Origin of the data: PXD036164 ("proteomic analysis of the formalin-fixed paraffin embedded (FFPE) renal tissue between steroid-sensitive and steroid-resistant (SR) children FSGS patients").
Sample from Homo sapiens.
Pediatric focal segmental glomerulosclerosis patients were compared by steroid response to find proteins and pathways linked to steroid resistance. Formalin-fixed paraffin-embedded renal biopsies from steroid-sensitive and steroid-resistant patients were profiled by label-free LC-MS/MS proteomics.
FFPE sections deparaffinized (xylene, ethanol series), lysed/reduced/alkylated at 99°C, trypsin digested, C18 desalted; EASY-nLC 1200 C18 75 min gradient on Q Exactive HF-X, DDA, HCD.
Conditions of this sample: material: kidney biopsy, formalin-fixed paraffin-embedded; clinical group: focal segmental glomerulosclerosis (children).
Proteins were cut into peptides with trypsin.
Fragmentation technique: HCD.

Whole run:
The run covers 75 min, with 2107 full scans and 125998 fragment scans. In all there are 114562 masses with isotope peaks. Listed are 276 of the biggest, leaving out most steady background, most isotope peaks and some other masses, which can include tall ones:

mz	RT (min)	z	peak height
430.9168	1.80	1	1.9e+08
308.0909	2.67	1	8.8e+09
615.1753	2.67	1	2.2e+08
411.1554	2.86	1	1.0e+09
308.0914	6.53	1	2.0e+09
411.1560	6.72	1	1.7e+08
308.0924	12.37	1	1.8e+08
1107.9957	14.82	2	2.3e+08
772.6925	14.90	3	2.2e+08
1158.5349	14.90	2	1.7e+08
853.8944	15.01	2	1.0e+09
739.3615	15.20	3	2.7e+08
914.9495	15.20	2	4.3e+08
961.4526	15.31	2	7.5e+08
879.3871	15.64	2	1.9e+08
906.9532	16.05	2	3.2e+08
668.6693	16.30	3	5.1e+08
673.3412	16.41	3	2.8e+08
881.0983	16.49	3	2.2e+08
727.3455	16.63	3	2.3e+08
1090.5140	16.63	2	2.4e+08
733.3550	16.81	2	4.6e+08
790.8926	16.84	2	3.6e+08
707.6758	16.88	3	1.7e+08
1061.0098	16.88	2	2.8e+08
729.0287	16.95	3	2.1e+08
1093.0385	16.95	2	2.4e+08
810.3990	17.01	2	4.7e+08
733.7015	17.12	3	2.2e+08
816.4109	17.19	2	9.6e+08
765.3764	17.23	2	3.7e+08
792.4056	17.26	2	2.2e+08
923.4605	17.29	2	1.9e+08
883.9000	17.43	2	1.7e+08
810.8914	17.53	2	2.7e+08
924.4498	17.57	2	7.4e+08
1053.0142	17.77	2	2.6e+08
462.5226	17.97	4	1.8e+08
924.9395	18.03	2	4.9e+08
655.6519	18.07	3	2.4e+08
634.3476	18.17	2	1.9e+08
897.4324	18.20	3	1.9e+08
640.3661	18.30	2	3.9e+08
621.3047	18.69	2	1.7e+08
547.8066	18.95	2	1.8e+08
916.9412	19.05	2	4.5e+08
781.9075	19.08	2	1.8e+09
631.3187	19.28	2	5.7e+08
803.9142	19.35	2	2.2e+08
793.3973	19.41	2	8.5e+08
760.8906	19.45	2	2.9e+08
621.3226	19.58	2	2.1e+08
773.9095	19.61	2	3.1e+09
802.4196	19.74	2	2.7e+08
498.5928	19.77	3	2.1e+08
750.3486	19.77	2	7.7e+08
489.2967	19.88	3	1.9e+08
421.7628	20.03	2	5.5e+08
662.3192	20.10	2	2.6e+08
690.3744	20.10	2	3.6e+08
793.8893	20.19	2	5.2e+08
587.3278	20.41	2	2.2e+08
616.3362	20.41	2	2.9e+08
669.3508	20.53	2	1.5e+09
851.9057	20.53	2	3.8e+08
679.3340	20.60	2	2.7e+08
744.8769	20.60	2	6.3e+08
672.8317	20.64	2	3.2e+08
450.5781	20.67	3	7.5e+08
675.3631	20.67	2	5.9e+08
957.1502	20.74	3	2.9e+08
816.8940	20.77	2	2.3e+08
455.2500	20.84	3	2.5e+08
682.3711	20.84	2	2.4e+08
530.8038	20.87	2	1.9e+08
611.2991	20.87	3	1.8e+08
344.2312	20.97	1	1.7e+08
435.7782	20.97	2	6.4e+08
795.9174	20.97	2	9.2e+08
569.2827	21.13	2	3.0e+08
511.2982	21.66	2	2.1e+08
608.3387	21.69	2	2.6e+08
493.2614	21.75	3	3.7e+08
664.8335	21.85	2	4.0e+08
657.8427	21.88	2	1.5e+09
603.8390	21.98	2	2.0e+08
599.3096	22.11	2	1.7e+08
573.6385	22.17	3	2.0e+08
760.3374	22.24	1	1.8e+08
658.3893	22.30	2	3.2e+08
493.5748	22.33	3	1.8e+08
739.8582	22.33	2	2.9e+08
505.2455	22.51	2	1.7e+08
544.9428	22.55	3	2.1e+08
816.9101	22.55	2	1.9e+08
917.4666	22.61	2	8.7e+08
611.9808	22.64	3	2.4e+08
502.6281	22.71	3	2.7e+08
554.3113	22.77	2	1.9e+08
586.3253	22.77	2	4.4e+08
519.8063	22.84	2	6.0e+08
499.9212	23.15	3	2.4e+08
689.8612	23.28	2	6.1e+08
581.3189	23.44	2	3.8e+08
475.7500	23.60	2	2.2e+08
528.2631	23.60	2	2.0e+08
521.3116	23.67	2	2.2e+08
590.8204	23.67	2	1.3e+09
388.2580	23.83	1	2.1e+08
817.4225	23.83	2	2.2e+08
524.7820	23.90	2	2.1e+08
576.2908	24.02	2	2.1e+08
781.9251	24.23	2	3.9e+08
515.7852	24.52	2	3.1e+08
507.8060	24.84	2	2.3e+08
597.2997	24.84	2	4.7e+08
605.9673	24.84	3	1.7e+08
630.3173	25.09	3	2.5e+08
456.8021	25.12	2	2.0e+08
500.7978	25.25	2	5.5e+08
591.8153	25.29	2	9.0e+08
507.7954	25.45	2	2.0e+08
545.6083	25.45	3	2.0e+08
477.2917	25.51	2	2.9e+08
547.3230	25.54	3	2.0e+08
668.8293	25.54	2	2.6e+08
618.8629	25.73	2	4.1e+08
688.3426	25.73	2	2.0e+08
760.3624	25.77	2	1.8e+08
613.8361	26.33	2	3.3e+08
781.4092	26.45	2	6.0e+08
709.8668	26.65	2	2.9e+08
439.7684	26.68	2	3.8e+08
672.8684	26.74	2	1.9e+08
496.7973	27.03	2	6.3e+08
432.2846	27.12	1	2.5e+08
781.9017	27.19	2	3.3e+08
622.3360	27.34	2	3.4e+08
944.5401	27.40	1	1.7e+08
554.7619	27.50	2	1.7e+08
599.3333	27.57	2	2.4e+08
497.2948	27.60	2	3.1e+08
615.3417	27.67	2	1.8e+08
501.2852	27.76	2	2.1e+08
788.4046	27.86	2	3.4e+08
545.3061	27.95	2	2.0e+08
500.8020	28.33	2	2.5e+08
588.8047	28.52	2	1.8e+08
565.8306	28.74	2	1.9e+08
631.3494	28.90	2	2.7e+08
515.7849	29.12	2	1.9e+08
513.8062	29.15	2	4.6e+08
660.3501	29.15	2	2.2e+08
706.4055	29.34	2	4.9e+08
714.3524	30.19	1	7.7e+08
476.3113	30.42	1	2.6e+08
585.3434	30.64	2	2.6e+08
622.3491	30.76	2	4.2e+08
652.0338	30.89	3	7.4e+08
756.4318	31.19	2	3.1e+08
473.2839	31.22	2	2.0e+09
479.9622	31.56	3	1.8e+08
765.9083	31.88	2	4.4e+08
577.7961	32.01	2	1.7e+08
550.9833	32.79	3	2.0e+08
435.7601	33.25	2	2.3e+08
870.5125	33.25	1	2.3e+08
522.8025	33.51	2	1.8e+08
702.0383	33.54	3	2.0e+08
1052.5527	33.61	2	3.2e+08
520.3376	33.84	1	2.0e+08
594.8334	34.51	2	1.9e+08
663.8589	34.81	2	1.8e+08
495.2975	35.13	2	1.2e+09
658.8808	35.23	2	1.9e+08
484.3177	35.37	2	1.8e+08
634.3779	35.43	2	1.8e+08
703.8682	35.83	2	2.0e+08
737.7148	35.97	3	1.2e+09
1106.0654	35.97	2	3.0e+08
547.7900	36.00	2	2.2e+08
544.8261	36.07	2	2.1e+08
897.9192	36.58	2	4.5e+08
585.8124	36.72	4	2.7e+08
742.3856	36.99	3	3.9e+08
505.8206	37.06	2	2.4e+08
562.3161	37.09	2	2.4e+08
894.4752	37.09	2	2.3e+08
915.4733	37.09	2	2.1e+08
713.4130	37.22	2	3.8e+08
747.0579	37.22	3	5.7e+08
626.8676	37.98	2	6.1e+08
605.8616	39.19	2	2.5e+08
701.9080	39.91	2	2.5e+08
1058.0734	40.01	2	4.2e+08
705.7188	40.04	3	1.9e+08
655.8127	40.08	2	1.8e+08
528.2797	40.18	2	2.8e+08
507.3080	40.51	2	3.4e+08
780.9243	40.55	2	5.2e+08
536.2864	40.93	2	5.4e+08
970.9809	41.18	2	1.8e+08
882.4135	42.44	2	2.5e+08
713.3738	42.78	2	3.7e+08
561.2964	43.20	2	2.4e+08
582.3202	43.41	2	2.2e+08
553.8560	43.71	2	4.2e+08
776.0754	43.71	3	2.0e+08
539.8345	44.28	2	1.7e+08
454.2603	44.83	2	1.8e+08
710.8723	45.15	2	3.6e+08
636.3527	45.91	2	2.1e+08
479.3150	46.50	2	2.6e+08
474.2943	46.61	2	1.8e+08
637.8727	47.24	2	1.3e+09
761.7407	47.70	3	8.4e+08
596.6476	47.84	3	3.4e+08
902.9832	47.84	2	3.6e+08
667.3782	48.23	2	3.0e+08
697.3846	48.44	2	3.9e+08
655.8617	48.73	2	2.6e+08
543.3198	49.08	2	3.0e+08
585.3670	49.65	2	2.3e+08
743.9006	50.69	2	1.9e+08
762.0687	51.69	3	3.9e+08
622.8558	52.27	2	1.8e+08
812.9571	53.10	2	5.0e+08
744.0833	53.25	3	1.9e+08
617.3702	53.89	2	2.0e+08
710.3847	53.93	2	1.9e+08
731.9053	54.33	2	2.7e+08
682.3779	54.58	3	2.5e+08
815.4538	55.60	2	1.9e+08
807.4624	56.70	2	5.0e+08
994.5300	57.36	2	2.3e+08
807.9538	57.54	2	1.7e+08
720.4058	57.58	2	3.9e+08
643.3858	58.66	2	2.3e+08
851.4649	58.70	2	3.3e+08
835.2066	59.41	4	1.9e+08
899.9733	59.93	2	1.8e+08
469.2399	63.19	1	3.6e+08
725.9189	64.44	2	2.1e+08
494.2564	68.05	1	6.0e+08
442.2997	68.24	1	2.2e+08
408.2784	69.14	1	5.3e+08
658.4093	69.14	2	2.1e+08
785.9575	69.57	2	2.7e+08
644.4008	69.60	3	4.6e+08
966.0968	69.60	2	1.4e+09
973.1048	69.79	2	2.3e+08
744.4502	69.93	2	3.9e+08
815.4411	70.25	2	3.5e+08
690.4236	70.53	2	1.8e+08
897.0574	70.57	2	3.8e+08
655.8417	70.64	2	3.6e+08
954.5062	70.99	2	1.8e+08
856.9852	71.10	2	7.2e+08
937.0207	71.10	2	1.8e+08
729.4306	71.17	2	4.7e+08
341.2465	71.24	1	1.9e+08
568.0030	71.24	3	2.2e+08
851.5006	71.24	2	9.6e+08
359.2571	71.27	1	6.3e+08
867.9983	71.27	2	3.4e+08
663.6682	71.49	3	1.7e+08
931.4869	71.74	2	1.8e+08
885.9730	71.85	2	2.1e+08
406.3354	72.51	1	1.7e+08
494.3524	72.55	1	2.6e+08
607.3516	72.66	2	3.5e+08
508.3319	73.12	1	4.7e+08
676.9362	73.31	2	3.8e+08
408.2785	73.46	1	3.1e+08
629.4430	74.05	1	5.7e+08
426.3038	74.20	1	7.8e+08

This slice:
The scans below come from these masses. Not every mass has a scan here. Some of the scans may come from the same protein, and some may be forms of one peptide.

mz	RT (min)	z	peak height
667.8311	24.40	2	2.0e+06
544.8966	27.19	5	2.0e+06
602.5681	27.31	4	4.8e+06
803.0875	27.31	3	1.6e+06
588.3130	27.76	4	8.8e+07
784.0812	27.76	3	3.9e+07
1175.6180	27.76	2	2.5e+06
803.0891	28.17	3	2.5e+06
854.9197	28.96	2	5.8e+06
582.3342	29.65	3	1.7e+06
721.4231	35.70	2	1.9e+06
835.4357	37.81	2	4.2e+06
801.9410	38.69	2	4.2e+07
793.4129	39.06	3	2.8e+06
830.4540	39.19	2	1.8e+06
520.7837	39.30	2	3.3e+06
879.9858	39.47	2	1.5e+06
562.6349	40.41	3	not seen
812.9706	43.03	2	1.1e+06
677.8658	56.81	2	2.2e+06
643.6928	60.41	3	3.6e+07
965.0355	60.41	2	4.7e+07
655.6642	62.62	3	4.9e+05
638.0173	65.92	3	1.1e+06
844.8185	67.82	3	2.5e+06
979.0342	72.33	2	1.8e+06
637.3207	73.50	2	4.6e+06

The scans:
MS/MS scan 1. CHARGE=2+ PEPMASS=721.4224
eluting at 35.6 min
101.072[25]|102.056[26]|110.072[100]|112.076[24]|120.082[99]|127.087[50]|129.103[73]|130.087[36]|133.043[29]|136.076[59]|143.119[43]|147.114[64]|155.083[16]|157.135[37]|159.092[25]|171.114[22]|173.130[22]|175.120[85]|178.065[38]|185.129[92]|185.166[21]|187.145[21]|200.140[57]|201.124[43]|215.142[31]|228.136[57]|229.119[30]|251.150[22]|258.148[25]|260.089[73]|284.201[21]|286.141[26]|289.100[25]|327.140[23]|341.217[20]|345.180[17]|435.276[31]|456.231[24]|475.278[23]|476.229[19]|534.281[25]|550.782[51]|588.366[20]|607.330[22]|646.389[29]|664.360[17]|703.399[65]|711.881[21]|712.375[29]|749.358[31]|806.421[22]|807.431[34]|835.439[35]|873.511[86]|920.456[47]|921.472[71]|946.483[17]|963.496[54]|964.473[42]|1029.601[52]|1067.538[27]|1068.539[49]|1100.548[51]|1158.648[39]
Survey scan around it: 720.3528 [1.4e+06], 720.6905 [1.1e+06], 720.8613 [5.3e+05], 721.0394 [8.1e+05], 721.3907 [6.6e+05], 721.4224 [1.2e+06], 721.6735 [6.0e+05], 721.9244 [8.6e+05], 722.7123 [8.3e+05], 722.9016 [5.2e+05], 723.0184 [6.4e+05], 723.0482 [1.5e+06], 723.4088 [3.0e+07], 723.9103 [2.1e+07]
Best match: LAVEK(fo)GIDLTQVK
ID confidence: fairly confident
Peaks accounted for:
185.129 → b2
873.511 → y8
129.103 → y1-H2O
703.399 → y6
147.114 → y1
1029.601 → y9
1158.648 → y10
157.135 → a2
130.087 → y1-NH3
102.056 → imm(E)
286.141 → int. GID
101.072 → imm(Q)
475.278 → b9-H2O(2+)
284.201 → b3
588.366 → y5

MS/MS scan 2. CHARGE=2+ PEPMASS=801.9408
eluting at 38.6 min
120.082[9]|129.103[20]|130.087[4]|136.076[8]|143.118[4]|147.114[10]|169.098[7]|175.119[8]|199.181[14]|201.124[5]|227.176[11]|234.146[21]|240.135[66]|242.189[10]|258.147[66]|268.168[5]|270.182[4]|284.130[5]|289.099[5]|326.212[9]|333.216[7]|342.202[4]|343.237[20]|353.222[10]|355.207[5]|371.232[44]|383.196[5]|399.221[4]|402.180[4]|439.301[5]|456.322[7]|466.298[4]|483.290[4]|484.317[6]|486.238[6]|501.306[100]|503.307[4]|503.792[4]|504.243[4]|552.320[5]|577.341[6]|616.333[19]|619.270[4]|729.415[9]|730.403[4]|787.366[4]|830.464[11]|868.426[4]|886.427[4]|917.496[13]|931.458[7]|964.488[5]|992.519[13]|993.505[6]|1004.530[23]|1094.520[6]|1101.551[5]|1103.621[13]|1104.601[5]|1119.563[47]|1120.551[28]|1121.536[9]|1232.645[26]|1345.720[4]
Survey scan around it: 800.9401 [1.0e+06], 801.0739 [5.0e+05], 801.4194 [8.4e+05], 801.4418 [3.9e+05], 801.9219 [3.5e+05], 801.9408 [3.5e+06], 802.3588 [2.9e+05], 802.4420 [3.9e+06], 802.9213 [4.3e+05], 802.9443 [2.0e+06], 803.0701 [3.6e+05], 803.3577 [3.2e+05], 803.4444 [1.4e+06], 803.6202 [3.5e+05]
Best match: GSLLIDSSTIDPAVSK
ID confidence: confident
Peaks accounted for:
501.306 → y5
240.135 → b3-H2O
258.147 → b3
1119.563 → y11
371.232 → b4
1232.645 → y12
1004.530 → y10
234.146 → y2
129.103 → y1-H2O
343.237 → a4
616.333 → y6
199.181 → int. LL-CO
917.496 → y9
830.464 → y8
227.176 → int. LL
147.114 → y1
353.222 → b4-H2O
729.415 → y7
456.322 → a5
333.216 → y3
169.098 → int. PA
484.317 → b5
201.124 → int. SL
1101.551 → y11-H2O
268.168 → int. PAV
383.196 → int. DPAV
130.087 → y1-NH3
342.202 → int. LID
483.290 → y5-H2O
1345.720 → y13

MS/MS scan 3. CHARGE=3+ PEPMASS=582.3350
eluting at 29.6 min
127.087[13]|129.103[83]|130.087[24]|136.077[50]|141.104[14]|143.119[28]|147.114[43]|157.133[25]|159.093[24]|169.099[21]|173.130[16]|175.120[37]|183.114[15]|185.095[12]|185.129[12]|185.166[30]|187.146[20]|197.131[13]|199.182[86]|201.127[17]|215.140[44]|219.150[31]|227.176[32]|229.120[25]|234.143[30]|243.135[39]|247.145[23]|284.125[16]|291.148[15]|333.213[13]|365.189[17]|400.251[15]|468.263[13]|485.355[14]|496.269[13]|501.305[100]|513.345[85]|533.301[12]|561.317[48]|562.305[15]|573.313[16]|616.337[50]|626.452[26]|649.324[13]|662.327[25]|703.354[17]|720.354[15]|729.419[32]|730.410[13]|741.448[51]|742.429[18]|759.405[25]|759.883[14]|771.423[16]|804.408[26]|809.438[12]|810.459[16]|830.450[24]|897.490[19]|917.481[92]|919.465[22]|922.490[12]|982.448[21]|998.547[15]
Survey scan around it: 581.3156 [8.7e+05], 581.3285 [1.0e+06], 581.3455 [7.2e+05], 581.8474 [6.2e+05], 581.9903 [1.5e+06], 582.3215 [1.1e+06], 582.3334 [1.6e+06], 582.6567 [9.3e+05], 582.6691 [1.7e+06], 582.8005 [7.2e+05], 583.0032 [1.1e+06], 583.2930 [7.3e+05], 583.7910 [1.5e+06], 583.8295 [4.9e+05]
Compared with scan 2, the neutral mass is about 142.12 Da heavier. Recurring here: scan 2's y1, y2, y3, y5, y6, y7, y8 and y9. Shifted by that mass: scan 2's b4 to 513.345 (b5 here).
Best match: K(me)GSLLIDSSTIDPAVSK
ID confidence: fairly confident
Peaks accounted for:
501.305 → y5
917.481 → y9
513.345 → b5
129.103 → y1-H2O
741.448 → b7
616.337 → y6
147.114 → y1
729.419 → y7
234.143 → y2
130.087 → y1-NH3
830.450 → y8
897.490 → b9-H2O
810.459 → b8-H2O
284.125 → int. DPA
400.251 → b4
998.547 → b10-H2O
183.114 → b2-NH3
333.213 → y3

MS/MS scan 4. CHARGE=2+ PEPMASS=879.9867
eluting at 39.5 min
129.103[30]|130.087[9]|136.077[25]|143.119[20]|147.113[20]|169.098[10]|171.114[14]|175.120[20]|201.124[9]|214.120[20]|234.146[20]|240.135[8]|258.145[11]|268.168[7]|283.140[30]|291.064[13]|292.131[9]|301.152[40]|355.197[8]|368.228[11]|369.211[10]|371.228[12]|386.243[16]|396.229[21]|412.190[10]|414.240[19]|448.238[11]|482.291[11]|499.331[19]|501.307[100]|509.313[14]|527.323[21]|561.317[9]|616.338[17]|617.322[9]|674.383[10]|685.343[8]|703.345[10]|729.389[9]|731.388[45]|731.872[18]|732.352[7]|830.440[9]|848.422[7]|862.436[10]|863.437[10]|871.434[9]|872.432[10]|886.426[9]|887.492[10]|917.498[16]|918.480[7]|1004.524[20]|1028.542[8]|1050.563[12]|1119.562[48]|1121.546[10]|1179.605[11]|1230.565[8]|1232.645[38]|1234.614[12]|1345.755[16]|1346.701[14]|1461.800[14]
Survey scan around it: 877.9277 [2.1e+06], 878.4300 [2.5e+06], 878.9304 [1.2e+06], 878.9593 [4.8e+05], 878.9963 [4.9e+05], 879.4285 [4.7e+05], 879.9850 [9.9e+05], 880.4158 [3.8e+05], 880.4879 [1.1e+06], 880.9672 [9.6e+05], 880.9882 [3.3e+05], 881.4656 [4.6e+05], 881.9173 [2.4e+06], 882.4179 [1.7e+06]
Against scan 3, the neutral mass is about 13.98 Da heavier. The peaks in common include scan 3's y1, y2, y5, y6 and y9. Shifted by that mass: scan 3's b5 to 527.323.
Best match: K(fo)GSLLIDSSTIDPAVSK
ID confidence: fairly confident
Peaks accounted for:
501.307 → y5
1119.562 → y11
301.152 → b3
1232.645 → y12
129.103 → a1
283.140 → b3-H2O
527.323 → b5
396.229 → b4-H2O
1004.524 → y10
147.113 → y1
143.119 → int. AV-CO
234.146 → y2
214.120 → b2
414.240 → b4
499.331 → a5
616.338 → y6
917.498 → y9
386.243 → y4-H2O
509.313 → b5-H2O
171.114 → int. AV
371.228 → int. GSLL
258.145 → int. GSL
169.098 → int. PA
130.087 → y1-NH3
201.124 → int. SL
240.135 → int. GSL-H2O
355.197 → int. PAVS
268.168 → int. PAV

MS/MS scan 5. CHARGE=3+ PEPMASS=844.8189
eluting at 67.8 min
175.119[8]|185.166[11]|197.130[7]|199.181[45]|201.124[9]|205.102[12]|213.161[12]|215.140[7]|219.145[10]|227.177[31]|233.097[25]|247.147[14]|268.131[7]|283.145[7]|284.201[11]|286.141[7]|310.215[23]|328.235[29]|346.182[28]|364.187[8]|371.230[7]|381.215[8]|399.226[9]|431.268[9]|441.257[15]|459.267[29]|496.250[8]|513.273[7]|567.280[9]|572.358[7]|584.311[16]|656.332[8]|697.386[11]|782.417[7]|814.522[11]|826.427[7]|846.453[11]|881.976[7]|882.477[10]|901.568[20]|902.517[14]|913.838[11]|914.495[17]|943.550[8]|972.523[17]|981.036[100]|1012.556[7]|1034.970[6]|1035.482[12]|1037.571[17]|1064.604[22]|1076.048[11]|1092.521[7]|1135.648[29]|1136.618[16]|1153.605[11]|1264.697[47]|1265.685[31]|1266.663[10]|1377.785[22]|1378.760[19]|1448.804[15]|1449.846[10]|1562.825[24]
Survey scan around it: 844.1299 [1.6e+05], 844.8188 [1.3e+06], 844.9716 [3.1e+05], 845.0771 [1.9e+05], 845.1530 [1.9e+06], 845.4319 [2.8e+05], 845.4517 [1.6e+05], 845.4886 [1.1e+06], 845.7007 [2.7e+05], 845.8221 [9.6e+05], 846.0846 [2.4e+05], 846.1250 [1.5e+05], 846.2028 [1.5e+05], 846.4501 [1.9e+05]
Best match: IITMLPTSINAIEAYSGANGILK(me)K
ID confidence: doubtful
Peaks accounted for:
981.036 → y19(2+)
1264.697 → y12
199.181 → a2
227.177 → b2
459.267 → b4
1135.648 → y11
233.097 → int. TM
1562.825 → y15
310.215 → b3-H2O
1377.785 → y13
1064.604 → y10
1037.571 → y20(2+)
972.523 → y19-NH3(2+)
441.257 → b4-H2O
1448.804 → y14
205.102 → int. TM-CO
1153.605 → y22(2+)
814.522 → y8
882.477 → y17(2+) M+1
201.124 → int. SI
399.226 → int. LPTS
431.268 → a4
268.131 → int. PTS-H2O
881.976 → y17(2+)
286.141 → int. PTS
572.358 → b5
197.130 → int. IT-H2O
215.140 → int. IT

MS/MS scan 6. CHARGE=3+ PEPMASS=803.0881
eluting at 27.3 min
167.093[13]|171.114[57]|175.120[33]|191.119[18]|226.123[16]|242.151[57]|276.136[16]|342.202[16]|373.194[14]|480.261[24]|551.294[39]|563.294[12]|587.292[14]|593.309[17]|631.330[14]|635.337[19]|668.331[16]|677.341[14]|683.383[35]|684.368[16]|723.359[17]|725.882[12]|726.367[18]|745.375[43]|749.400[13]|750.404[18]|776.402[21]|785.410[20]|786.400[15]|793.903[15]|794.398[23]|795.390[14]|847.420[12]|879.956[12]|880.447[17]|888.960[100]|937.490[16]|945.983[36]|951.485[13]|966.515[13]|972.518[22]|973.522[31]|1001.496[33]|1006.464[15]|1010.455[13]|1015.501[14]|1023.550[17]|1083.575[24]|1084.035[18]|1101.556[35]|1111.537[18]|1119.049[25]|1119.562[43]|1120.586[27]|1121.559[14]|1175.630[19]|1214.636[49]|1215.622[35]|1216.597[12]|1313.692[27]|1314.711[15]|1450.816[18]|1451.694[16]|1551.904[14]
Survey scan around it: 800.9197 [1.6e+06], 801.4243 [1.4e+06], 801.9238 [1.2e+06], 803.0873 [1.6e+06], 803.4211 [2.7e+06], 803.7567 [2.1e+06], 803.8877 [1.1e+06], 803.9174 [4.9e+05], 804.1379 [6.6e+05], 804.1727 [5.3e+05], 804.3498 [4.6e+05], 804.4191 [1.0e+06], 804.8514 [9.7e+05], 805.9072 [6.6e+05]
Best match: AVAFQNPQTHVIENLH(cam)AAAYR
ID confidence: fairly confident
Peaks accounted for:
888.960 → y15(2+)
242.151 → b3
171.114 → b2
1214.636 → y10
745.375 → y6
551.294 → y5
945.983 → y16(2+)
1101.556 → y9
1001.496 → y17-NH3(2+)
175.120 → y1
1313.692 → y11
1119.049 → y19(2+)
480.261 → y4
972.518 → y8
776.402 → y13(2+)
880.447 → y15-NH3(2+)
937.490 → y16-NH3(2+)
342.202 → int. VIE
276.136 → int. FQ
373.194 → y6(2+)
631.330 → b6
725.882 → y12(2+)
563.294 → int. PQTHV
879.956 → y15-H2O(2+)

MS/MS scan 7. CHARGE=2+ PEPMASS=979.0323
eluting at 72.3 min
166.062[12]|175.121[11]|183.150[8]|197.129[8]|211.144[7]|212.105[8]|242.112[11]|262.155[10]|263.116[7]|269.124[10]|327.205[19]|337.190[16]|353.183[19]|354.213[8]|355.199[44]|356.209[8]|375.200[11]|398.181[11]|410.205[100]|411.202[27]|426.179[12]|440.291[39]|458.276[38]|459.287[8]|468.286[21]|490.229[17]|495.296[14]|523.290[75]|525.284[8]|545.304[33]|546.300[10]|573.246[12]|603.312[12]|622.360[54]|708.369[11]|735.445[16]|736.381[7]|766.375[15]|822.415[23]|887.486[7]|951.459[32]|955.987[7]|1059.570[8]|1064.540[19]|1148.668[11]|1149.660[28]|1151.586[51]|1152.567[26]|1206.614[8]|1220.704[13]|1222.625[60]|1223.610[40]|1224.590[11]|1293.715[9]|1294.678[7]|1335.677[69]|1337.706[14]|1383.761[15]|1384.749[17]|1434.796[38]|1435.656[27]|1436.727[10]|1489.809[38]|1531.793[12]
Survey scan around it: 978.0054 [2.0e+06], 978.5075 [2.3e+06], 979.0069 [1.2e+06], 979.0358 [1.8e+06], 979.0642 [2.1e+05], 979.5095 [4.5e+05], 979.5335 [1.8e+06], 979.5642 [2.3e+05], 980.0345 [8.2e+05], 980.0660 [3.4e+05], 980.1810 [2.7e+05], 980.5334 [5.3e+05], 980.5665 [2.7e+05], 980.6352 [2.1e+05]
Best match: (fo)-LPNGLVIASLENYSPVSR
ID confidence: fairly confident
Peaks accounted for:
410.205 → b4
523.290 → b5
1335.677 → y12
1222.625 → y11
622.360 → b6
1151.586 → y10
458.276 → y4
545.304 → y5
951.459 → y8
822.415 → y7
1064.540 → y9
353.183 → b3
735.445 → b7
495.296 → a5
708.369 → y6
175.121 → y1
269.124 → int. PNG
262.155 → y2
197.129 → int. PV
212.105 → int. PN
211.144 → a2

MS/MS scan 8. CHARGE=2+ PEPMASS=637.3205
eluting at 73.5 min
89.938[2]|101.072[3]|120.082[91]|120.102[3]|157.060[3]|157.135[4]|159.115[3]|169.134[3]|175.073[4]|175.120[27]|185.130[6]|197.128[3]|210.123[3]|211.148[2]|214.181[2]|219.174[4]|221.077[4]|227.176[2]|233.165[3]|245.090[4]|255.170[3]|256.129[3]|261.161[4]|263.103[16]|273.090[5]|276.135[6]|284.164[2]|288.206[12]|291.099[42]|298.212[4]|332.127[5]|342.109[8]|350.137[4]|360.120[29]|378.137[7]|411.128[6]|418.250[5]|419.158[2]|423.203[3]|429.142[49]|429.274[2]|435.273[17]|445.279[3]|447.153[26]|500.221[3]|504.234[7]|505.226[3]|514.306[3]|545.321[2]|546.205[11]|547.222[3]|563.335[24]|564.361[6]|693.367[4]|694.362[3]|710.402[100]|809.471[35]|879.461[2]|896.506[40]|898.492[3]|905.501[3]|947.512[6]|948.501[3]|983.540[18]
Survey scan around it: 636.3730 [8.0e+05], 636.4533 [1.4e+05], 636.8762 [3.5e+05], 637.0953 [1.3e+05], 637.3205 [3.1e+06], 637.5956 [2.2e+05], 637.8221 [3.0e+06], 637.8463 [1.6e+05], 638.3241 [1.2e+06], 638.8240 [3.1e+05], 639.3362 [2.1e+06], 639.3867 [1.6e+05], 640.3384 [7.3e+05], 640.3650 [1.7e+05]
Best match: (fo)-DFSSVFQFLR
ID confidence: fairly confident
Peaks accounted for:
710.402 → y5
120.082 → imm(F)
291.099 → b2
896.506 → y7
809.471 → y6
360.120 → b3-H2O
175.120 → y1
447.153 → b4-H2O
563.335 → y4
983.540 → y8
435.273 → y3
263.103 → a2
288.206 → y2
378.137 → b3
276.135 → int. FQ
273.090 → b2-H2O
418.250 → y3-NH3
175.073 → int. SS
261.161 → int. FL
350.137 → a3
423.203 → int. FQF
157.060 → int. SS-H2O
101.072 → imm(Q)
233.165 → int. FL-CO
545.321 → y4-H2O

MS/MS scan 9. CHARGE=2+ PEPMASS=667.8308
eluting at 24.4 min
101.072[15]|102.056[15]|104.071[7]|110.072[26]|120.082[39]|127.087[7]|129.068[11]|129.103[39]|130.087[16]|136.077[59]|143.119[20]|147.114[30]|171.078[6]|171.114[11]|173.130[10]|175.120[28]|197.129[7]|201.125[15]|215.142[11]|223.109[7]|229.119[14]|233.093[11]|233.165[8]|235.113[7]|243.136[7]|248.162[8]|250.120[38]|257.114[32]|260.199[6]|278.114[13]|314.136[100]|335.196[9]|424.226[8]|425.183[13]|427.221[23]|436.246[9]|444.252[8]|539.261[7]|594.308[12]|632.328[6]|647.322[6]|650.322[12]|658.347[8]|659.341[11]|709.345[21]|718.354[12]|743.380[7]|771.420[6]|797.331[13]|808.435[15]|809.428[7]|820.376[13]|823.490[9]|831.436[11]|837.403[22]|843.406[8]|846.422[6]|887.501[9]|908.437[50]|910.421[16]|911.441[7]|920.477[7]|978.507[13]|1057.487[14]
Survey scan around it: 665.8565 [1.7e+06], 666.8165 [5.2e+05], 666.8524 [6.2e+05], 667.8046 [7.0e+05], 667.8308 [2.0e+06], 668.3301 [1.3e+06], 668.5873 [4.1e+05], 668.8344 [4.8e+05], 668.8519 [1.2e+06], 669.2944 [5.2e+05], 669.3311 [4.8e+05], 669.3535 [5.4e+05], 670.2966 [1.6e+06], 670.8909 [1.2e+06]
Best match: (fo)-DLGLAQDSATSTK
ID confidence: fairly confident
Peaks accounted for:
314.136 → b3
908.437 → y9
129.103 → y1-H2O
257.114 → b2
147.114 → y1
427.221 → b4
837.403 → y8
709.345 → y7
130.087 → y1-NH3
101.072 → imm(Q)
229.119 → a2
820.376 → y8-NH3
594.308 → y6
335.196 → y3
436.246 → y4
248.162 → y2

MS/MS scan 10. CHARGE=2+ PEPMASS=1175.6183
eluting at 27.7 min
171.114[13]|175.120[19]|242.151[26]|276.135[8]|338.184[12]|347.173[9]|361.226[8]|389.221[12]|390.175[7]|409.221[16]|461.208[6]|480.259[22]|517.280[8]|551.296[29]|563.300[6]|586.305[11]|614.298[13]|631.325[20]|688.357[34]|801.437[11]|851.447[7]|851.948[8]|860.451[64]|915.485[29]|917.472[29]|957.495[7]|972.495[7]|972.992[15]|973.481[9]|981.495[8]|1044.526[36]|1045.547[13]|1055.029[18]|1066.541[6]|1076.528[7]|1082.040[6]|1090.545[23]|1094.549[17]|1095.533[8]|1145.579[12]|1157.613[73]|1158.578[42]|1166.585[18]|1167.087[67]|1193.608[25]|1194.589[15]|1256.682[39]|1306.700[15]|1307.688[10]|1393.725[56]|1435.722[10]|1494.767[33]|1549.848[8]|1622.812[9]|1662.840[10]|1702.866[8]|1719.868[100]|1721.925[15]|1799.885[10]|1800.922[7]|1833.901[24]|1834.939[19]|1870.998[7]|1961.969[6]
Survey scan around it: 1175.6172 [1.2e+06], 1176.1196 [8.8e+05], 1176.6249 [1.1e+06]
Compared with scan 6, the neutral mass is about 57.02 Da lighter. The peaks in common include scan 6's b2, b3, b6, y1, y4 and y5. Shifted by that mass: scan 6's y6 to 688.357, y8 to 915.485, y9 to 1044.526, y10 to 1157.613, y11 to 1256.682.
Best match: AVAFQNPQTHVIENLHAAAYR
ID confidence: confident
Peaks accounted for:
1719.868 → y15
1157.613 → y10
1167.087 → prec-NH3(2+)
860.451 → y15(2+)
1393.725 → y12
1256.682 → y11
1044.526 → y9
688.357 → y6
1494.767 → y13
551.296 → y5
915.485 → y8
917.472 → y16(2+)
242.151 → b3
1193.608 → b11
1090.545 → y19(2+)
480.259 → y4
631.325 → b6
175.120 → y1
1166.585 → prec-H2O(2+)
1055.029 → y18(2+)
1094.549 → b10
409.221 → y3
1306.700 → b12
972.992 → y17-NH3(2+)
614.298 → b6-NH3
171.114 → b2
338.184 → y2
389.221 → b4
801.437 → y7
1662.840 → b15
1435.722 → b13
1622.812 → y14
347.173 → int. AFQ
517.280 → b5
276.135 → int. FQ
851.948 → y15-NH3(2+)
981.495 → y17(2+)
361.226 → a4
1702.866 → y15-NH3
851.447 → y15-H2O(2+)
972.495 → y17-H2O(2+)
957.495 → b9
1076.528 → b10-H2O
1961.969 → y17
563.300 → int. PQTHV
1066.541 → a10
1082.040 → y19-NH3(2+)

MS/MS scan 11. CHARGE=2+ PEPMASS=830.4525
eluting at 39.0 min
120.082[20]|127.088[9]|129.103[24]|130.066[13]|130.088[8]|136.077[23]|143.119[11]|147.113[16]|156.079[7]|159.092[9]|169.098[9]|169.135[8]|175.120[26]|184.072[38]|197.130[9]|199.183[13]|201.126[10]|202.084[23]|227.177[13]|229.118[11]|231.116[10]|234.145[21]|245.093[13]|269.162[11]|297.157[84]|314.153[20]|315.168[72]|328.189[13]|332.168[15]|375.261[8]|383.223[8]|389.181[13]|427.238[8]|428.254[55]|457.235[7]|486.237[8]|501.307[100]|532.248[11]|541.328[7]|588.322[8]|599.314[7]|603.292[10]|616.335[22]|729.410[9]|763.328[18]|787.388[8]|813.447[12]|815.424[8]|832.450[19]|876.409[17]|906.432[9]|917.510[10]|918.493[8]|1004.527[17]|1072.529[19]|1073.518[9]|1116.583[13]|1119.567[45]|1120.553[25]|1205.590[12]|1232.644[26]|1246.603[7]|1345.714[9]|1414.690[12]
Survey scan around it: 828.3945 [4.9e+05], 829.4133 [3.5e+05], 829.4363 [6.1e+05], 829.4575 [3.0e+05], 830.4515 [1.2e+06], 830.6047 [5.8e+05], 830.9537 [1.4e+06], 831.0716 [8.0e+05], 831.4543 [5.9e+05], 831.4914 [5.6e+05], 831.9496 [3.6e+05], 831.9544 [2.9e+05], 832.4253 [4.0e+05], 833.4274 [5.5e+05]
Against scan 2, the neutral mass is about 57.02 Da heavier. Shared peaks include that scan's y5, y6, y7, y9, y10, y11, y12 and y13. Shifted by that mass: scan 2's b3 to 315.168, b4 to 428.254, b5 to 541.328.
Best match: (cam)-GSLLIDSSTIDPAVSK
ID confidence: leaning
Peaks accounted for:
501.307 → y5
297.157 → b3-H2O
315.168 → b3
428.254 → b4
1119.567 → y11
184.072 → b2-H2O
1232.644 → y12
129.103 → y1-H2O
202.084 → b2
616.335 → y6
234.145 → y2
1004.527 → y10
147.113 → y1
199.183 → int. LL-CO
227.177 → int. LL
813.447 → y8-NH3
229.118 → int. ID
917.510 → y9
201.126 → int. SL
1345.714 → y13
729.410 → y7
169.098 → int. PA
130.088 → y1-NH3
541.328 → b5
599.314 → y6-NH3

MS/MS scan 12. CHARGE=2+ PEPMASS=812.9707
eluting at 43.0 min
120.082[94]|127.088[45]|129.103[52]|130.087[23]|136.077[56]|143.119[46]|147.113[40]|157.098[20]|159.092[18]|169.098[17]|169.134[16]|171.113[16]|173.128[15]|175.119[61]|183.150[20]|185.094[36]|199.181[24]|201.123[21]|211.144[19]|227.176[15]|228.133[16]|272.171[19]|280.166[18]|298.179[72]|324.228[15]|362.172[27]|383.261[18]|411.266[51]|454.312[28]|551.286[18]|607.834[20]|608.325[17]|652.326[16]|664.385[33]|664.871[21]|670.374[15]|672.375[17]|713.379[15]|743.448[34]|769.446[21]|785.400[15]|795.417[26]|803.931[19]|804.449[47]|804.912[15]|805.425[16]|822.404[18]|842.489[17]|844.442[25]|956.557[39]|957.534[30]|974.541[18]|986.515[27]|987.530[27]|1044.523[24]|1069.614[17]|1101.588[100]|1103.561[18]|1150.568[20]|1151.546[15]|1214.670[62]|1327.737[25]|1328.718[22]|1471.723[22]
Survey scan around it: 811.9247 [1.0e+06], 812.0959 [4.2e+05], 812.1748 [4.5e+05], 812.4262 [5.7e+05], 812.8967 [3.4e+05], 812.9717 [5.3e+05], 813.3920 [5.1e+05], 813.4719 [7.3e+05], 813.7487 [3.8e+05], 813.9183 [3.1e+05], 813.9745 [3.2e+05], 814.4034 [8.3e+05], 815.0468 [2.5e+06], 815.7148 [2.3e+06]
Best match: SPILLGSLAH(cam)QIYR
ID confidence: leaning
Peaks accounted for:
1101.588 → y9
298.179 → b3
1214.670 → y10
175.119 → y1
136.077 → imm(Y)
411.266 → b4
804.449 → prec-NH3(2+)
185.094 → b2
664.385 → y11(2+)
957.534 → y7
1327.737 → y11
844.442 → y6
769.446 → y13(2+)
157.098 → a2
607.834 → y10(2+)
280.166 → b3-H2O
551.286 → y9(2+)
324.228 → int. PIL

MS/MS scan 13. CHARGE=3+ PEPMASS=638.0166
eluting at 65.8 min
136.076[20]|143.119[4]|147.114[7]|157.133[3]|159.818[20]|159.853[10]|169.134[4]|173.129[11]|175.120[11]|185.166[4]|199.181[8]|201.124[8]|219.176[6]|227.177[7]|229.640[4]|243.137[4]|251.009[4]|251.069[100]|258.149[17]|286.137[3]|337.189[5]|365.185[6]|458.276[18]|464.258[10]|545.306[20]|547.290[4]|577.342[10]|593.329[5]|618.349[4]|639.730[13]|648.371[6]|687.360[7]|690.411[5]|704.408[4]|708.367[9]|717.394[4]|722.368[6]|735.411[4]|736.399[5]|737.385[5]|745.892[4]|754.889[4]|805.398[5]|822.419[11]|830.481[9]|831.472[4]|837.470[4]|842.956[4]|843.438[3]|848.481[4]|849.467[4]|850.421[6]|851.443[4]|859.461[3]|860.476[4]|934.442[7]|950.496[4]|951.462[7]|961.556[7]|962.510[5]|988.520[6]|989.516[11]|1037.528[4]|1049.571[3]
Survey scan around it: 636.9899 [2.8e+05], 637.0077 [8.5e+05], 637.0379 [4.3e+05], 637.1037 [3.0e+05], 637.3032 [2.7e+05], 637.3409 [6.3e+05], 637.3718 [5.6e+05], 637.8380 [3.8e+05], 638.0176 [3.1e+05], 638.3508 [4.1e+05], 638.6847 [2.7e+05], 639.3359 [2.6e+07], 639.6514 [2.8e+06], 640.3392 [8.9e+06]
Against scan 7, the neutral mass is about 45.02 Da lighter. The peaks in common include scan 7's y1, y4, y5, y6, y7 and y8. Moved by the same mass: scan 7's b4 to 365.185, b6 to 577.342, b7 to 690.411.
Best match: LPN(-nh3)GLVIASLENYSPVSR
ID confidence: leaning
Peaks accounted for:
136.076 → imm(Y)
545.306 → y5
458.276 → y4
822.419 → y7
175.120 → y1
577.342 → b6
708.367 → y6
830.481 → b9-H2O
934.442 → y8-NH3
951.462 → y8
961.556 → b10
365.185 → b4
690.411 → b7
805.398 → y7-NH3
337.189 → a4
831.472 → b9-NH3
848.481 → b9
851.443 → y16(2+)
229.640 → y4(2+)

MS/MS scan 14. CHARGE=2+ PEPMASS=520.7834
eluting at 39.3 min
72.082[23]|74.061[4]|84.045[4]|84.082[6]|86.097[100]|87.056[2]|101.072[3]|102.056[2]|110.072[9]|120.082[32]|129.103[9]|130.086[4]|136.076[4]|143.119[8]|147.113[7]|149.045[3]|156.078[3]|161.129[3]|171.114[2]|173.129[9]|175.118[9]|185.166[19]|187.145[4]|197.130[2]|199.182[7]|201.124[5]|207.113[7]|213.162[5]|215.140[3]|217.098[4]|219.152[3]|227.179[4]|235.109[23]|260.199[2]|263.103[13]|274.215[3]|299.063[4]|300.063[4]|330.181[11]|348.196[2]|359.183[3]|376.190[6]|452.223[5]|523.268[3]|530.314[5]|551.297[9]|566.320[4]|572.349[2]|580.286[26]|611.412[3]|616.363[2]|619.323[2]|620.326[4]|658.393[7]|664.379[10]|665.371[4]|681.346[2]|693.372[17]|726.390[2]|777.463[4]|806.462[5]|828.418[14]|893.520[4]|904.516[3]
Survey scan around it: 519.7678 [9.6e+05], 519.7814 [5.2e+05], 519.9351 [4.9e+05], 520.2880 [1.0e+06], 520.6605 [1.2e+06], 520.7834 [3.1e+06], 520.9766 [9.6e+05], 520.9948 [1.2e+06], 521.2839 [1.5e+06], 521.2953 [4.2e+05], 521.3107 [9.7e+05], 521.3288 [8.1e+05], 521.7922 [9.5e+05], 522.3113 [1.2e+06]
Best match: FSIIGFSNR
ID confidence: confident
Peaks accounted for:
86.097 → imm(L/I)
120.082 → imm(F)
580.286 → y5
235.109 → b2
693.372 → y6
330.181 → b3-H2O
175.118 → y1
173.129 → int. SI-CO
143.119 → int. IG-CO
199.182 → int. II-CO
207.113 → a2
376.190 → y3
201.124 → int. SI
806.462 → y7
665.371 → b6
227.179 → int. II
217.098 → b2-H2O
523.268 → y4
87.056 → imm(N)
171.114 → int. IG
348.196 → b3

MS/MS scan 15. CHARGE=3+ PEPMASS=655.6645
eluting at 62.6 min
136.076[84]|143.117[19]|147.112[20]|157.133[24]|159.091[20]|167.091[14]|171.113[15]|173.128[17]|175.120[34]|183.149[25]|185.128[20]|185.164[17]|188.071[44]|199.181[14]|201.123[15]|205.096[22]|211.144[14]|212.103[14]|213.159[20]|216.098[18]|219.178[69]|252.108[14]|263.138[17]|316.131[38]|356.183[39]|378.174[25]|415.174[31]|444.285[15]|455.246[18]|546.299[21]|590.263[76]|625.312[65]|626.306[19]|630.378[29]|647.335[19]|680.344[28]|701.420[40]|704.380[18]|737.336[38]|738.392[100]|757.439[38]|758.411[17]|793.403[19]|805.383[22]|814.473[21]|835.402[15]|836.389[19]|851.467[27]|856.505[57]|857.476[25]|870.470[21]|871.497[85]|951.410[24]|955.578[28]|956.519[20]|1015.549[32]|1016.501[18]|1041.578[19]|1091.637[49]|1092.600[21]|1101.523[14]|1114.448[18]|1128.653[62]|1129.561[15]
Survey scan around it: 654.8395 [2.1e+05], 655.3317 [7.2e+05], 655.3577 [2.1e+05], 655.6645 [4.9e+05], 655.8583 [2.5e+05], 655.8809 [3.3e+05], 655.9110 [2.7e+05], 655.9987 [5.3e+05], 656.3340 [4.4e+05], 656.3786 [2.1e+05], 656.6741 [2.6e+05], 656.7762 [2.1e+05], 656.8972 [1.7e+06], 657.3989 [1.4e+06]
Best match: H(cam)GYPLIIYDVFPDAC(cam)K
ID confidence: tentative
Other candidates: (cam)-HGYPLIIYDVFPDAC(cam)K - doubtful
These differ only in where the modification sits.
Peaks accounted for, assuming the first:
738.392 → b6
136.076 → imm(Y)
590.263 → y5
625.312 → b5
737.336 → y6
415.174 → b3
851.467 → b7
378.174 → y3
951.410 → y8
147.112 → y1
836.389 → y7
1129.561 → b9
252.108 → b2
167.091 → a1

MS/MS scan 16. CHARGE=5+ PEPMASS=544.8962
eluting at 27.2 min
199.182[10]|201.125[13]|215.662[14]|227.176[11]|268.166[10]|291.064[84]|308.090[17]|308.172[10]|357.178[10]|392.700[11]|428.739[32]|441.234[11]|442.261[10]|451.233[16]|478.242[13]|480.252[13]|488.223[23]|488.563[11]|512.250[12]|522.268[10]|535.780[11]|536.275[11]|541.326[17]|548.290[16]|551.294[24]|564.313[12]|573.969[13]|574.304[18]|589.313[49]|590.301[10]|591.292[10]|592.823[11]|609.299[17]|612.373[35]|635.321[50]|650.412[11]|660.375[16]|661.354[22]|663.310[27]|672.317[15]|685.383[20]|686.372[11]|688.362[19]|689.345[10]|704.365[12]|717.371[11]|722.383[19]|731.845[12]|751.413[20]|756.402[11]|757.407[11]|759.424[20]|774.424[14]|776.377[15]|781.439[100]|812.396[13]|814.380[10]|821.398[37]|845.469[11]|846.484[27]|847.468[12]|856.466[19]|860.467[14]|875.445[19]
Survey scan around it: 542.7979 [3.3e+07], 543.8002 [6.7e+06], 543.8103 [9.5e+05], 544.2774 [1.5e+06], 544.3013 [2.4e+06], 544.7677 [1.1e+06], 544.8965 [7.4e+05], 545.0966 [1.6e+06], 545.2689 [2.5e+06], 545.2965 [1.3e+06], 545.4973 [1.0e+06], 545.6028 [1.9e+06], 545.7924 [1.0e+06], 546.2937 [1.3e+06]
Best match: IDK(me)AVAFQNPQTHVIENLHAAAYR
ID confidence: doubtful
Other candidates: ID(me)KAVAFQNPQTHVIENLHAAAYR - doubtful
These differ only in where the modification sits.
Peaks accounted for, assuming the first:
612.373 → b6
551.294 → y5
688.362 → y6
574.304 → y15(3+) M+1
541.326 → b5
201.125 → a2
573.969 → y15(3+)
480.252 → y4
442.261 → b4

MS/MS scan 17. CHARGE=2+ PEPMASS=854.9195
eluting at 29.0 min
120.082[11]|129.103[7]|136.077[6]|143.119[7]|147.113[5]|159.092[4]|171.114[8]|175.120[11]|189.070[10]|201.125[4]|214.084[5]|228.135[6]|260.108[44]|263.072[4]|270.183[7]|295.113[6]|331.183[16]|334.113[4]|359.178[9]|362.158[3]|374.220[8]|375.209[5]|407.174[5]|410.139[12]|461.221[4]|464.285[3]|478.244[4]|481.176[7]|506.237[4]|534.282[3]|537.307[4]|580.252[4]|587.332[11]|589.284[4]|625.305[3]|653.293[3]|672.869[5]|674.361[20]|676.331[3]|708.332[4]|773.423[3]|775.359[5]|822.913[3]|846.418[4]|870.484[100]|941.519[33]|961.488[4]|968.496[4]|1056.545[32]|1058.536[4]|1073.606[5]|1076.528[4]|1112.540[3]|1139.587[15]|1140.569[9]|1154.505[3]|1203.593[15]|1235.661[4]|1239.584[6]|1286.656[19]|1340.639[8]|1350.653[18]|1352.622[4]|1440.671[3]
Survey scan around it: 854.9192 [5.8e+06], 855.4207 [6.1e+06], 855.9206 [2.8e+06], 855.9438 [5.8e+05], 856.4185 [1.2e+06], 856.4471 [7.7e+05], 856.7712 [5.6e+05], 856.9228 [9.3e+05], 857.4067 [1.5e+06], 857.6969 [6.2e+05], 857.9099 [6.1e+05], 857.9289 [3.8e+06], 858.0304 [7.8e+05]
Best match: MGAVFM(ox)DAPVSGGVGAAR
ID confidence: confident
Peaks accounted for:
870.484 → y10
260.108 → b3
941.519 → y11
1056.545 → y12
674.361 → y8
1286.656 → y14-CH4SO
1350.653 → y14
331.183 → a4
1203.593 → y13
1139.587 → y13-CH4SO
410.139 → int. FM(ox)D
175.120 → y1
120.082 → imm(F)
587.332 → y7
189.070 → b2
359.178 → b4
374.220 → y4
171.114 → int. AV
481.176 → int. FM(ox)DA
143.119 → int. AV-CO
228.135 → int. GAV
295.113 → int. FM(ox)
506.237 → b5
589.284 → b6-CH4SO
263.072 → int. M(ox)D
773.423 → y9
822.913 → prec-CH4SO(2+)

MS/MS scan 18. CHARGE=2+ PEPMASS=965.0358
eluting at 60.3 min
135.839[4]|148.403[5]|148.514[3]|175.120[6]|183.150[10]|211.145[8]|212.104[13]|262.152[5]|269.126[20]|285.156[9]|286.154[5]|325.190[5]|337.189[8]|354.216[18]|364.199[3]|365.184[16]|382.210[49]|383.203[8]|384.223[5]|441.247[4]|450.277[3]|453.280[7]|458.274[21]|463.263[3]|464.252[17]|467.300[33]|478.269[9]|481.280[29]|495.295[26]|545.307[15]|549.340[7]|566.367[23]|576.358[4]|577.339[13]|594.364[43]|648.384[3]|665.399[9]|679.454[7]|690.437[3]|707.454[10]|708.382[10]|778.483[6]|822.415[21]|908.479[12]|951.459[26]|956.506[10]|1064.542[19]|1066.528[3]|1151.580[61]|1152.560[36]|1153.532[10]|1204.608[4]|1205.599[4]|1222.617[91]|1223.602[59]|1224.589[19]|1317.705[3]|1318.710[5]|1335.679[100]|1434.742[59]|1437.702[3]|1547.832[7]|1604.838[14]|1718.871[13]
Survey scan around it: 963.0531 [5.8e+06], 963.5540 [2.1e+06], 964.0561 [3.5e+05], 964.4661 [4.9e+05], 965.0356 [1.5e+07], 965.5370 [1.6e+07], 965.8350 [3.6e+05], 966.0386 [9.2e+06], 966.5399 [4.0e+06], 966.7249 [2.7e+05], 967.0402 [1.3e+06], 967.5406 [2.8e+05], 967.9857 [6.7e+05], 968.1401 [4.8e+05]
Relative to scan 7, this peptide measures about 27.99 Da lighter. Shared peaks include that scan's y4, y5, y7, y8, y9, y10, y11 and y12. Shifted by that mass: that scan's b3 to 325.190, b4 to 382.210, b5 to 495.295, b6 to 594.364, b7 to 707.454.
Best match: LPNGLVIASLENYSPVSR
ID confidence: confident
Peaks accounted for:
1335.679 → y12
1222.617 → y11
1151.580 → y10
1434.742 → y13
382.210 → b4
594.364 → b6
467.300 → a5
481.280 → int. PNGLV
495.295 → b5
951.459 → y8
566.367 → a6
458.274 → y4
822.415 → y7
269.126 → int. PNG
1064.542 → y9
354.216 → a4
365.184 → b4-NH3
545.307 → y5
577.339 → b6-NH3
212.104 → int. PN
908.479 → y17(2+)
707.454 → b7
183.150 → a2
956.506 → prec-NH3(2+)
285.156 → int. NGL
478.269 → b5-NH3
211.145 → b2
1547.832 → y14
679.454 → a7
778.483 → b8
175.120 → y1
262.152 → y2
325.190 → b3
384.223 → int. NGLV
1318.710 → y12-H2O M+1
1205.599 → y11-NH3
441.247 → y4-NH3
1204.608 → y11-H2O
576.358 → b6-H2O
1317.705 → y12-H2O
364.199 → b4-H2O

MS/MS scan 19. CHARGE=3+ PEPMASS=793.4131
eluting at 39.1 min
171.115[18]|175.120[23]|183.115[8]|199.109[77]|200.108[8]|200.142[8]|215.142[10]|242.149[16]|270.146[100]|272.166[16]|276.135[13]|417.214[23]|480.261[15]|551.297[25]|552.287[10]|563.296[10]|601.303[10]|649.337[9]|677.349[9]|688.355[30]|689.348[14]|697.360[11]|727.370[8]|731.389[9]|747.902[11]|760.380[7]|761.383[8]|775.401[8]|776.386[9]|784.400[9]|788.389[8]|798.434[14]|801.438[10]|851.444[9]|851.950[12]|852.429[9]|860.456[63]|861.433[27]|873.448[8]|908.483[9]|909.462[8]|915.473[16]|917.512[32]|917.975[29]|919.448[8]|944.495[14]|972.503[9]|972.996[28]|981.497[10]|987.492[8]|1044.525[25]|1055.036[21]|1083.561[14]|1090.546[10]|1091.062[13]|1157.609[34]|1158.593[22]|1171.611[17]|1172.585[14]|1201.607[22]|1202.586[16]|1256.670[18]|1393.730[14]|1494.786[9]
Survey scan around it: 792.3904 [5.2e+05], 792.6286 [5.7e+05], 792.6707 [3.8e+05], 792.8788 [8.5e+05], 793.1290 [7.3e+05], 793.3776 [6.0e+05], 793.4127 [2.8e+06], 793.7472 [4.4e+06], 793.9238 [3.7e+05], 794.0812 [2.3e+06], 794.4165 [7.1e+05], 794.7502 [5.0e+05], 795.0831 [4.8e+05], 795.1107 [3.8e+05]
Against scan 10, the neutral mass is about 28.00 Da heavier. Shared peaks include scan 10's y10, y11, y12, y13, y15(2+), y17(2+), y18(2+) and y19(2+). Shifted by that mass: that scan's b2 to 199.109, b3 to 270.146, b4 to 417.214.
Best match: (fo)-AVAFQNPQTHVIENLHAAAYR
ID confidence: fairly confident
Peaks accounted for:
270.146 → b3
199.109 → b2
860.456 → y15(2+)
1157.609 → y10
688.355 → y6
972.996 → y17-NH3(2+)
551.297 → y5
1044.525 → y9
417.214 → b4
175.120 → y1
1055.036 → y18(2+)
1256.670 → y11
171.115 → a2
915.473 → y8
242.149 → a3
480.261 → y4
1393.730 → y12
276.135 → int. FQ
851.950 → y15-NH3(2+)
697.360 → y12(2+)
747.902 → y13(2+)
563.296 → int. PQTHV
1090.546 → y19(2+)
981.497 → y17(2+)
801.438 → y7
972.503 → y17-H2O(2+)
908.483 → y16-H2O(2+)
784.400 → y7-NH3
1494.786 → y13
851.444 → y15-H2O(2+)
727.370 → y19(3+)

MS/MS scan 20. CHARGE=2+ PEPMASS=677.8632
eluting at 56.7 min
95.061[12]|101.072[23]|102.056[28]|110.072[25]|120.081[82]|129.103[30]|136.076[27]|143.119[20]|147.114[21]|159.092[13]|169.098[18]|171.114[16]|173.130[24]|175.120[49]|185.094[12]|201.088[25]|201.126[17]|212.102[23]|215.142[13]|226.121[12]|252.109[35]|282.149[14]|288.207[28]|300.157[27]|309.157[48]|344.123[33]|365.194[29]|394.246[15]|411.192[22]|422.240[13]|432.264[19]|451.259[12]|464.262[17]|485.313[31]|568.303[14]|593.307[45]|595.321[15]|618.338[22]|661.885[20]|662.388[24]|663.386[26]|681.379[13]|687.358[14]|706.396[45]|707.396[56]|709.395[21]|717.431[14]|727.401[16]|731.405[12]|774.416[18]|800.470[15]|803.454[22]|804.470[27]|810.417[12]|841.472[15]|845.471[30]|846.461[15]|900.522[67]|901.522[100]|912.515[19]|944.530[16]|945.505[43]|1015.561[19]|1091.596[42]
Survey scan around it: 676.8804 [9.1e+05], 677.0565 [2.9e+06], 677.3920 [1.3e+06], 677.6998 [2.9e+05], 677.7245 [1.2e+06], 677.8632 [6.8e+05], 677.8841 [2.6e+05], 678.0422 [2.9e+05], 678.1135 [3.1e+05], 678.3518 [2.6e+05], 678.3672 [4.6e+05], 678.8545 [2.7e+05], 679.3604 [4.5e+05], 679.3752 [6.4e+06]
Best match: (fo)-WEVADLQPQLK
ID confidence: tentative
Peaks accounted for:
344.123 → b2
485.313 → y4
129.103 → y1-H2O
102.056 → imm(E)
101.072 → imm(Q)
147.114 → y1
912.515 → y8
841.472 → y7
159.092 → imm(W)

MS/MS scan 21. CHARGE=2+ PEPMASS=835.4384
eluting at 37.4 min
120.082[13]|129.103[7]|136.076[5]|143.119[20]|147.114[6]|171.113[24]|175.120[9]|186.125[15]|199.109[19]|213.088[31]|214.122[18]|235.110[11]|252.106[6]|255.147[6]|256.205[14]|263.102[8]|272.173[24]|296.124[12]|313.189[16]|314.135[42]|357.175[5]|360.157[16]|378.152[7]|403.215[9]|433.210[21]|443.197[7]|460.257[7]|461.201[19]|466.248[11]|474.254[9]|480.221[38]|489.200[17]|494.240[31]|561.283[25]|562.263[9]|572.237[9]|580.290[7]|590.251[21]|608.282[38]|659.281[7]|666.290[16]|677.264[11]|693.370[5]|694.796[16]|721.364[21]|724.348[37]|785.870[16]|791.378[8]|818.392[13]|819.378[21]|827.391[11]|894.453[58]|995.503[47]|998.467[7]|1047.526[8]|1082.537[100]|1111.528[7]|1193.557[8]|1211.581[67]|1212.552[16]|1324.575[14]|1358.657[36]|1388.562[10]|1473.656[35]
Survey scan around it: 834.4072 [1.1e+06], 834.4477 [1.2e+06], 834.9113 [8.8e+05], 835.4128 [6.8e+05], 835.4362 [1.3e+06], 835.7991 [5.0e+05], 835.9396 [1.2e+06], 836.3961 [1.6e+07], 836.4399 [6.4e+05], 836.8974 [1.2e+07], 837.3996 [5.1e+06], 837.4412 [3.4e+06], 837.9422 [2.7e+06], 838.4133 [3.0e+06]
Best match: NVVFVLDSSASM(ox)VGTK
ID confidence: fairly confident
Peaks accounted for:
433.210 → y9-H2O(2+)
214.122 → b2
313.189 → b3
186.125 → a2
120.082 → imm(F)
1193.557 → y12-NH3
1111.528 → y11
129.103 → y1-H2O
998.467 → y10
460.257 → b4
147.114 → y1
Likely also present: TPDFESTGLYSAMPR [z=2] - y1 175.120, b2 199.109, y2 272.173, b3 314.135, y3 403.215, y4 474.254, y5 561.283, b5 590.251, y6 724.348, y8 894.453, y9 995.503, y10 1082.537, y11 1211.581, y12 1358.657

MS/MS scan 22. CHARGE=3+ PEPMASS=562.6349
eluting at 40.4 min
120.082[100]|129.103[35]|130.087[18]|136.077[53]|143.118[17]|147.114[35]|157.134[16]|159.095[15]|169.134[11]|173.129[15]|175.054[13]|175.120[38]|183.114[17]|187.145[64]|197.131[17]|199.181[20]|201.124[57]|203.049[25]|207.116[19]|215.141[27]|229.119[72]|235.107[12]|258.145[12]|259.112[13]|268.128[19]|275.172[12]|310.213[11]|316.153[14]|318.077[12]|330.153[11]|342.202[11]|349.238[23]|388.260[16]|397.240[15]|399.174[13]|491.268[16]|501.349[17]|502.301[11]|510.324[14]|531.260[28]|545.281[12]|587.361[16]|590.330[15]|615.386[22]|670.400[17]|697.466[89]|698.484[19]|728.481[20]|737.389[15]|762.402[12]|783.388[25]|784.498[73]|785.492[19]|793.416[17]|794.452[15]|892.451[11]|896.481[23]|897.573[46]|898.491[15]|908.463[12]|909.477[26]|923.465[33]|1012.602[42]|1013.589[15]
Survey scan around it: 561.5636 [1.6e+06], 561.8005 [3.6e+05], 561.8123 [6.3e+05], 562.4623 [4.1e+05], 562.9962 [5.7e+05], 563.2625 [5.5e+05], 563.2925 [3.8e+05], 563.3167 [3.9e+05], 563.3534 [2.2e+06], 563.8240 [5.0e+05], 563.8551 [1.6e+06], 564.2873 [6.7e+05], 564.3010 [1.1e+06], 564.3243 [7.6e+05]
Best match: unidentified

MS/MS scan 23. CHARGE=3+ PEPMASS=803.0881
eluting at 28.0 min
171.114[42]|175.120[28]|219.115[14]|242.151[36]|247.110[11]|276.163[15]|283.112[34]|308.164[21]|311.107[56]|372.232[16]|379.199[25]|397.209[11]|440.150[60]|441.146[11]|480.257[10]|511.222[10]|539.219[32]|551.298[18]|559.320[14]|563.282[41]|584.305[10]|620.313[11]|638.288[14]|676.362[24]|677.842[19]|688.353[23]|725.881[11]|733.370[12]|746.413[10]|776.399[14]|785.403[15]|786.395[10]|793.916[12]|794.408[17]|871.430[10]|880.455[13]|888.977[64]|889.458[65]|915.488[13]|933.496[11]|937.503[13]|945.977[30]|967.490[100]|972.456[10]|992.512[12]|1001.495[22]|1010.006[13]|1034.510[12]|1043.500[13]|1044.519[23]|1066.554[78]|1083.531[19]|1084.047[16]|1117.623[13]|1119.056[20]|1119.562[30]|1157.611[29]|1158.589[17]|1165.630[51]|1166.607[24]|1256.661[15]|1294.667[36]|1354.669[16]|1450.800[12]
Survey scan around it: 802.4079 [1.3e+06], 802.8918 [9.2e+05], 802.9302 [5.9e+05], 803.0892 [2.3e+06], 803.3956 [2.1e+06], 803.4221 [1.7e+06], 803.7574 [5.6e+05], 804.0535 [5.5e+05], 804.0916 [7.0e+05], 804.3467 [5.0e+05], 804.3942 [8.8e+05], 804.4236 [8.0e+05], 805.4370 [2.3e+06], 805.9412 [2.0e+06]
The same precursor as scan 6. A modification may sit on another residue here, which would move the fragments between the two sites. Shared peaks include that scan's y1, y4, y5, y12(2+), y13(2+), y15(2+), y16(2+) and y19(2+).
Best match: AVAFQNPQTH(cam)VIENLHAAAYR
ID confidence: fairly confident
Peaks accounted for:
888.977 → y15(2+)
171.114 → b2
242.151 → b3
1119.562 → y19(2+) M+1
945.977 → y16(2+)
1157.611 → y10
175.120 → y1
688.353 → y6
1044.519 → y9
1001.495 → y17-NH3(2+)
1119.056 → y19(2+)
1083.531 → y18(2+)
551.298 → y5
1256.661 → y11
776.399 → y13(2+)
880.455 → y15-NH3(2+)
1010.006 → y17(2+)
915.488 → y8
725.881 → y12(2+)
620.313 → int. PQTH(cam)V
480.257 → y4

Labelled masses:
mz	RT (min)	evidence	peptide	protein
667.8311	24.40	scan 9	(fo)-DLGLAQDSATSTK	HIBADH
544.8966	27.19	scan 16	IDK(me)AVAFQNPQTHVIENLHAAAYR (only a guess)	UQCRC2, if the peptide is right
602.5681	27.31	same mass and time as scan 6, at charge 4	AVAFQNPQTHVIENLH(cam)AAAYR	UQCRC2
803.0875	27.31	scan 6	AVAFQNPQTHVIENLH(cam)AAAYR	UQCRC2
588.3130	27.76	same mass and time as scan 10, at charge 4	AVAFQNPQTHVIENLHAAAYR	UQCRC2
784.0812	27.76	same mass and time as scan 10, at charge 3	AVAFQNPQTHVIENLHAAAYR	UQCRC2
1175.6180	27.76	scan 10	AVAFQNPQTHVIENLHAAAYR	UQCRC2
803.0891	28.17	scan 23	AVAFQNPQTH(cam)VIENLHAAAYR	UQCRC2
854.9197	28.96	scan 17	MGAVFM(ox)DAPVSGGVGAAR	HIBADH
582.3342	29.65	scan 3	K(me)GSLLIDSSTIDPAVSK	HIBADH
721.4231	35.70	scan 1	LAVEK(fo)GIDLTQVK	DLAT
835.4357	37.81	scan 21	NVVFVLDSSASM(ox)VGTK	ITIH5
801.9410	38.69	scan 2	GSLLIDSSTIDPAVSK	HIBADH
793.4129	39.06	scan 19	(fo)-AVAFQNPQTHVIENLHAAAYR	UQCRC2
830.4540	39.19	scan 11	(cam)-GSLLIDSSTIDPAVSK (uncertain)	HIBADH, if the peptide is right
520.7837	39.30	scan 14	FSIIGFSNR	ITIH5
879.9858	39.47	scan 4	K(fo)GSLLIDSSTIDPAVSK	HIBADH
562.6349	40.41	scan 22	not assigned	-
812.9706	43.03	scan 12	SPILLGSLAH(cam)QIYR (uncertain)	HIBADH, if the peptide is right
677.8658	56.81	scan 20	(fo)-WEVADLQPQLK (only a guess)	UQCRC2, if the peptide is right
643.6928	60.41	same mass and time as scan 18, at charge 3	LPNGLVIASLENYSPVSR	UQCRC2
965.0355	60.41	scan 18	LPNGLVIASLENYSPVSR	UQCRC2
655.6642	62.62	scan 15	H(cam)GYPLIIYDVFPDAC(cam)K (only a guess)	HIBADH, if the peptide is right
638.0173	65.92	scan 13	LPN(-nh3)GLVIASLENYSPVSR (uncertain)	UQCRC2, if the peptide is right
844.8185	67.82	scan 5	IITMLPTSINAIEAYSGANGILK(me)K (only a guess)	HIBADH, if the peptide is right
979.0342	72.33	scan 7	(fo)-LPNGLVIASLENYSPVSR	UQCRC2
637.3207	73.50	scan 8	(fo)-DFSSVFQFLR	HIBADH

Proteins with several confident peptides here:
- Scans 2, 3, 4, 8, 9 and 17: 5 peptides of 3-hydroxyisobutyrate dehydrogenase, mitochondrial (HIBADH, P31937). These scans cover residues 125-141, 150-167, 285-297 and 322-331 of its 336 residues. Scans 5, 11, 12 and 15 may belong here too.
- Scans 6, 7, 10, 18, 19 and 23: 2 peptides of Cytochrome b-c1 complex subunit 2, mitochondrial (UQCRC2, P22695). These scans cover residues 43-60 and 163-183 of its 453 residues. Scans 13, 16 and 20 may belong here too.
- Scans 14 and 21: 2 peptides of Inter-alpha-trypsin inhibitor heavy chain H5 (ITIH5, Q86UX2). These scans cover residues 295-310 and 331-339 of its 942 residues.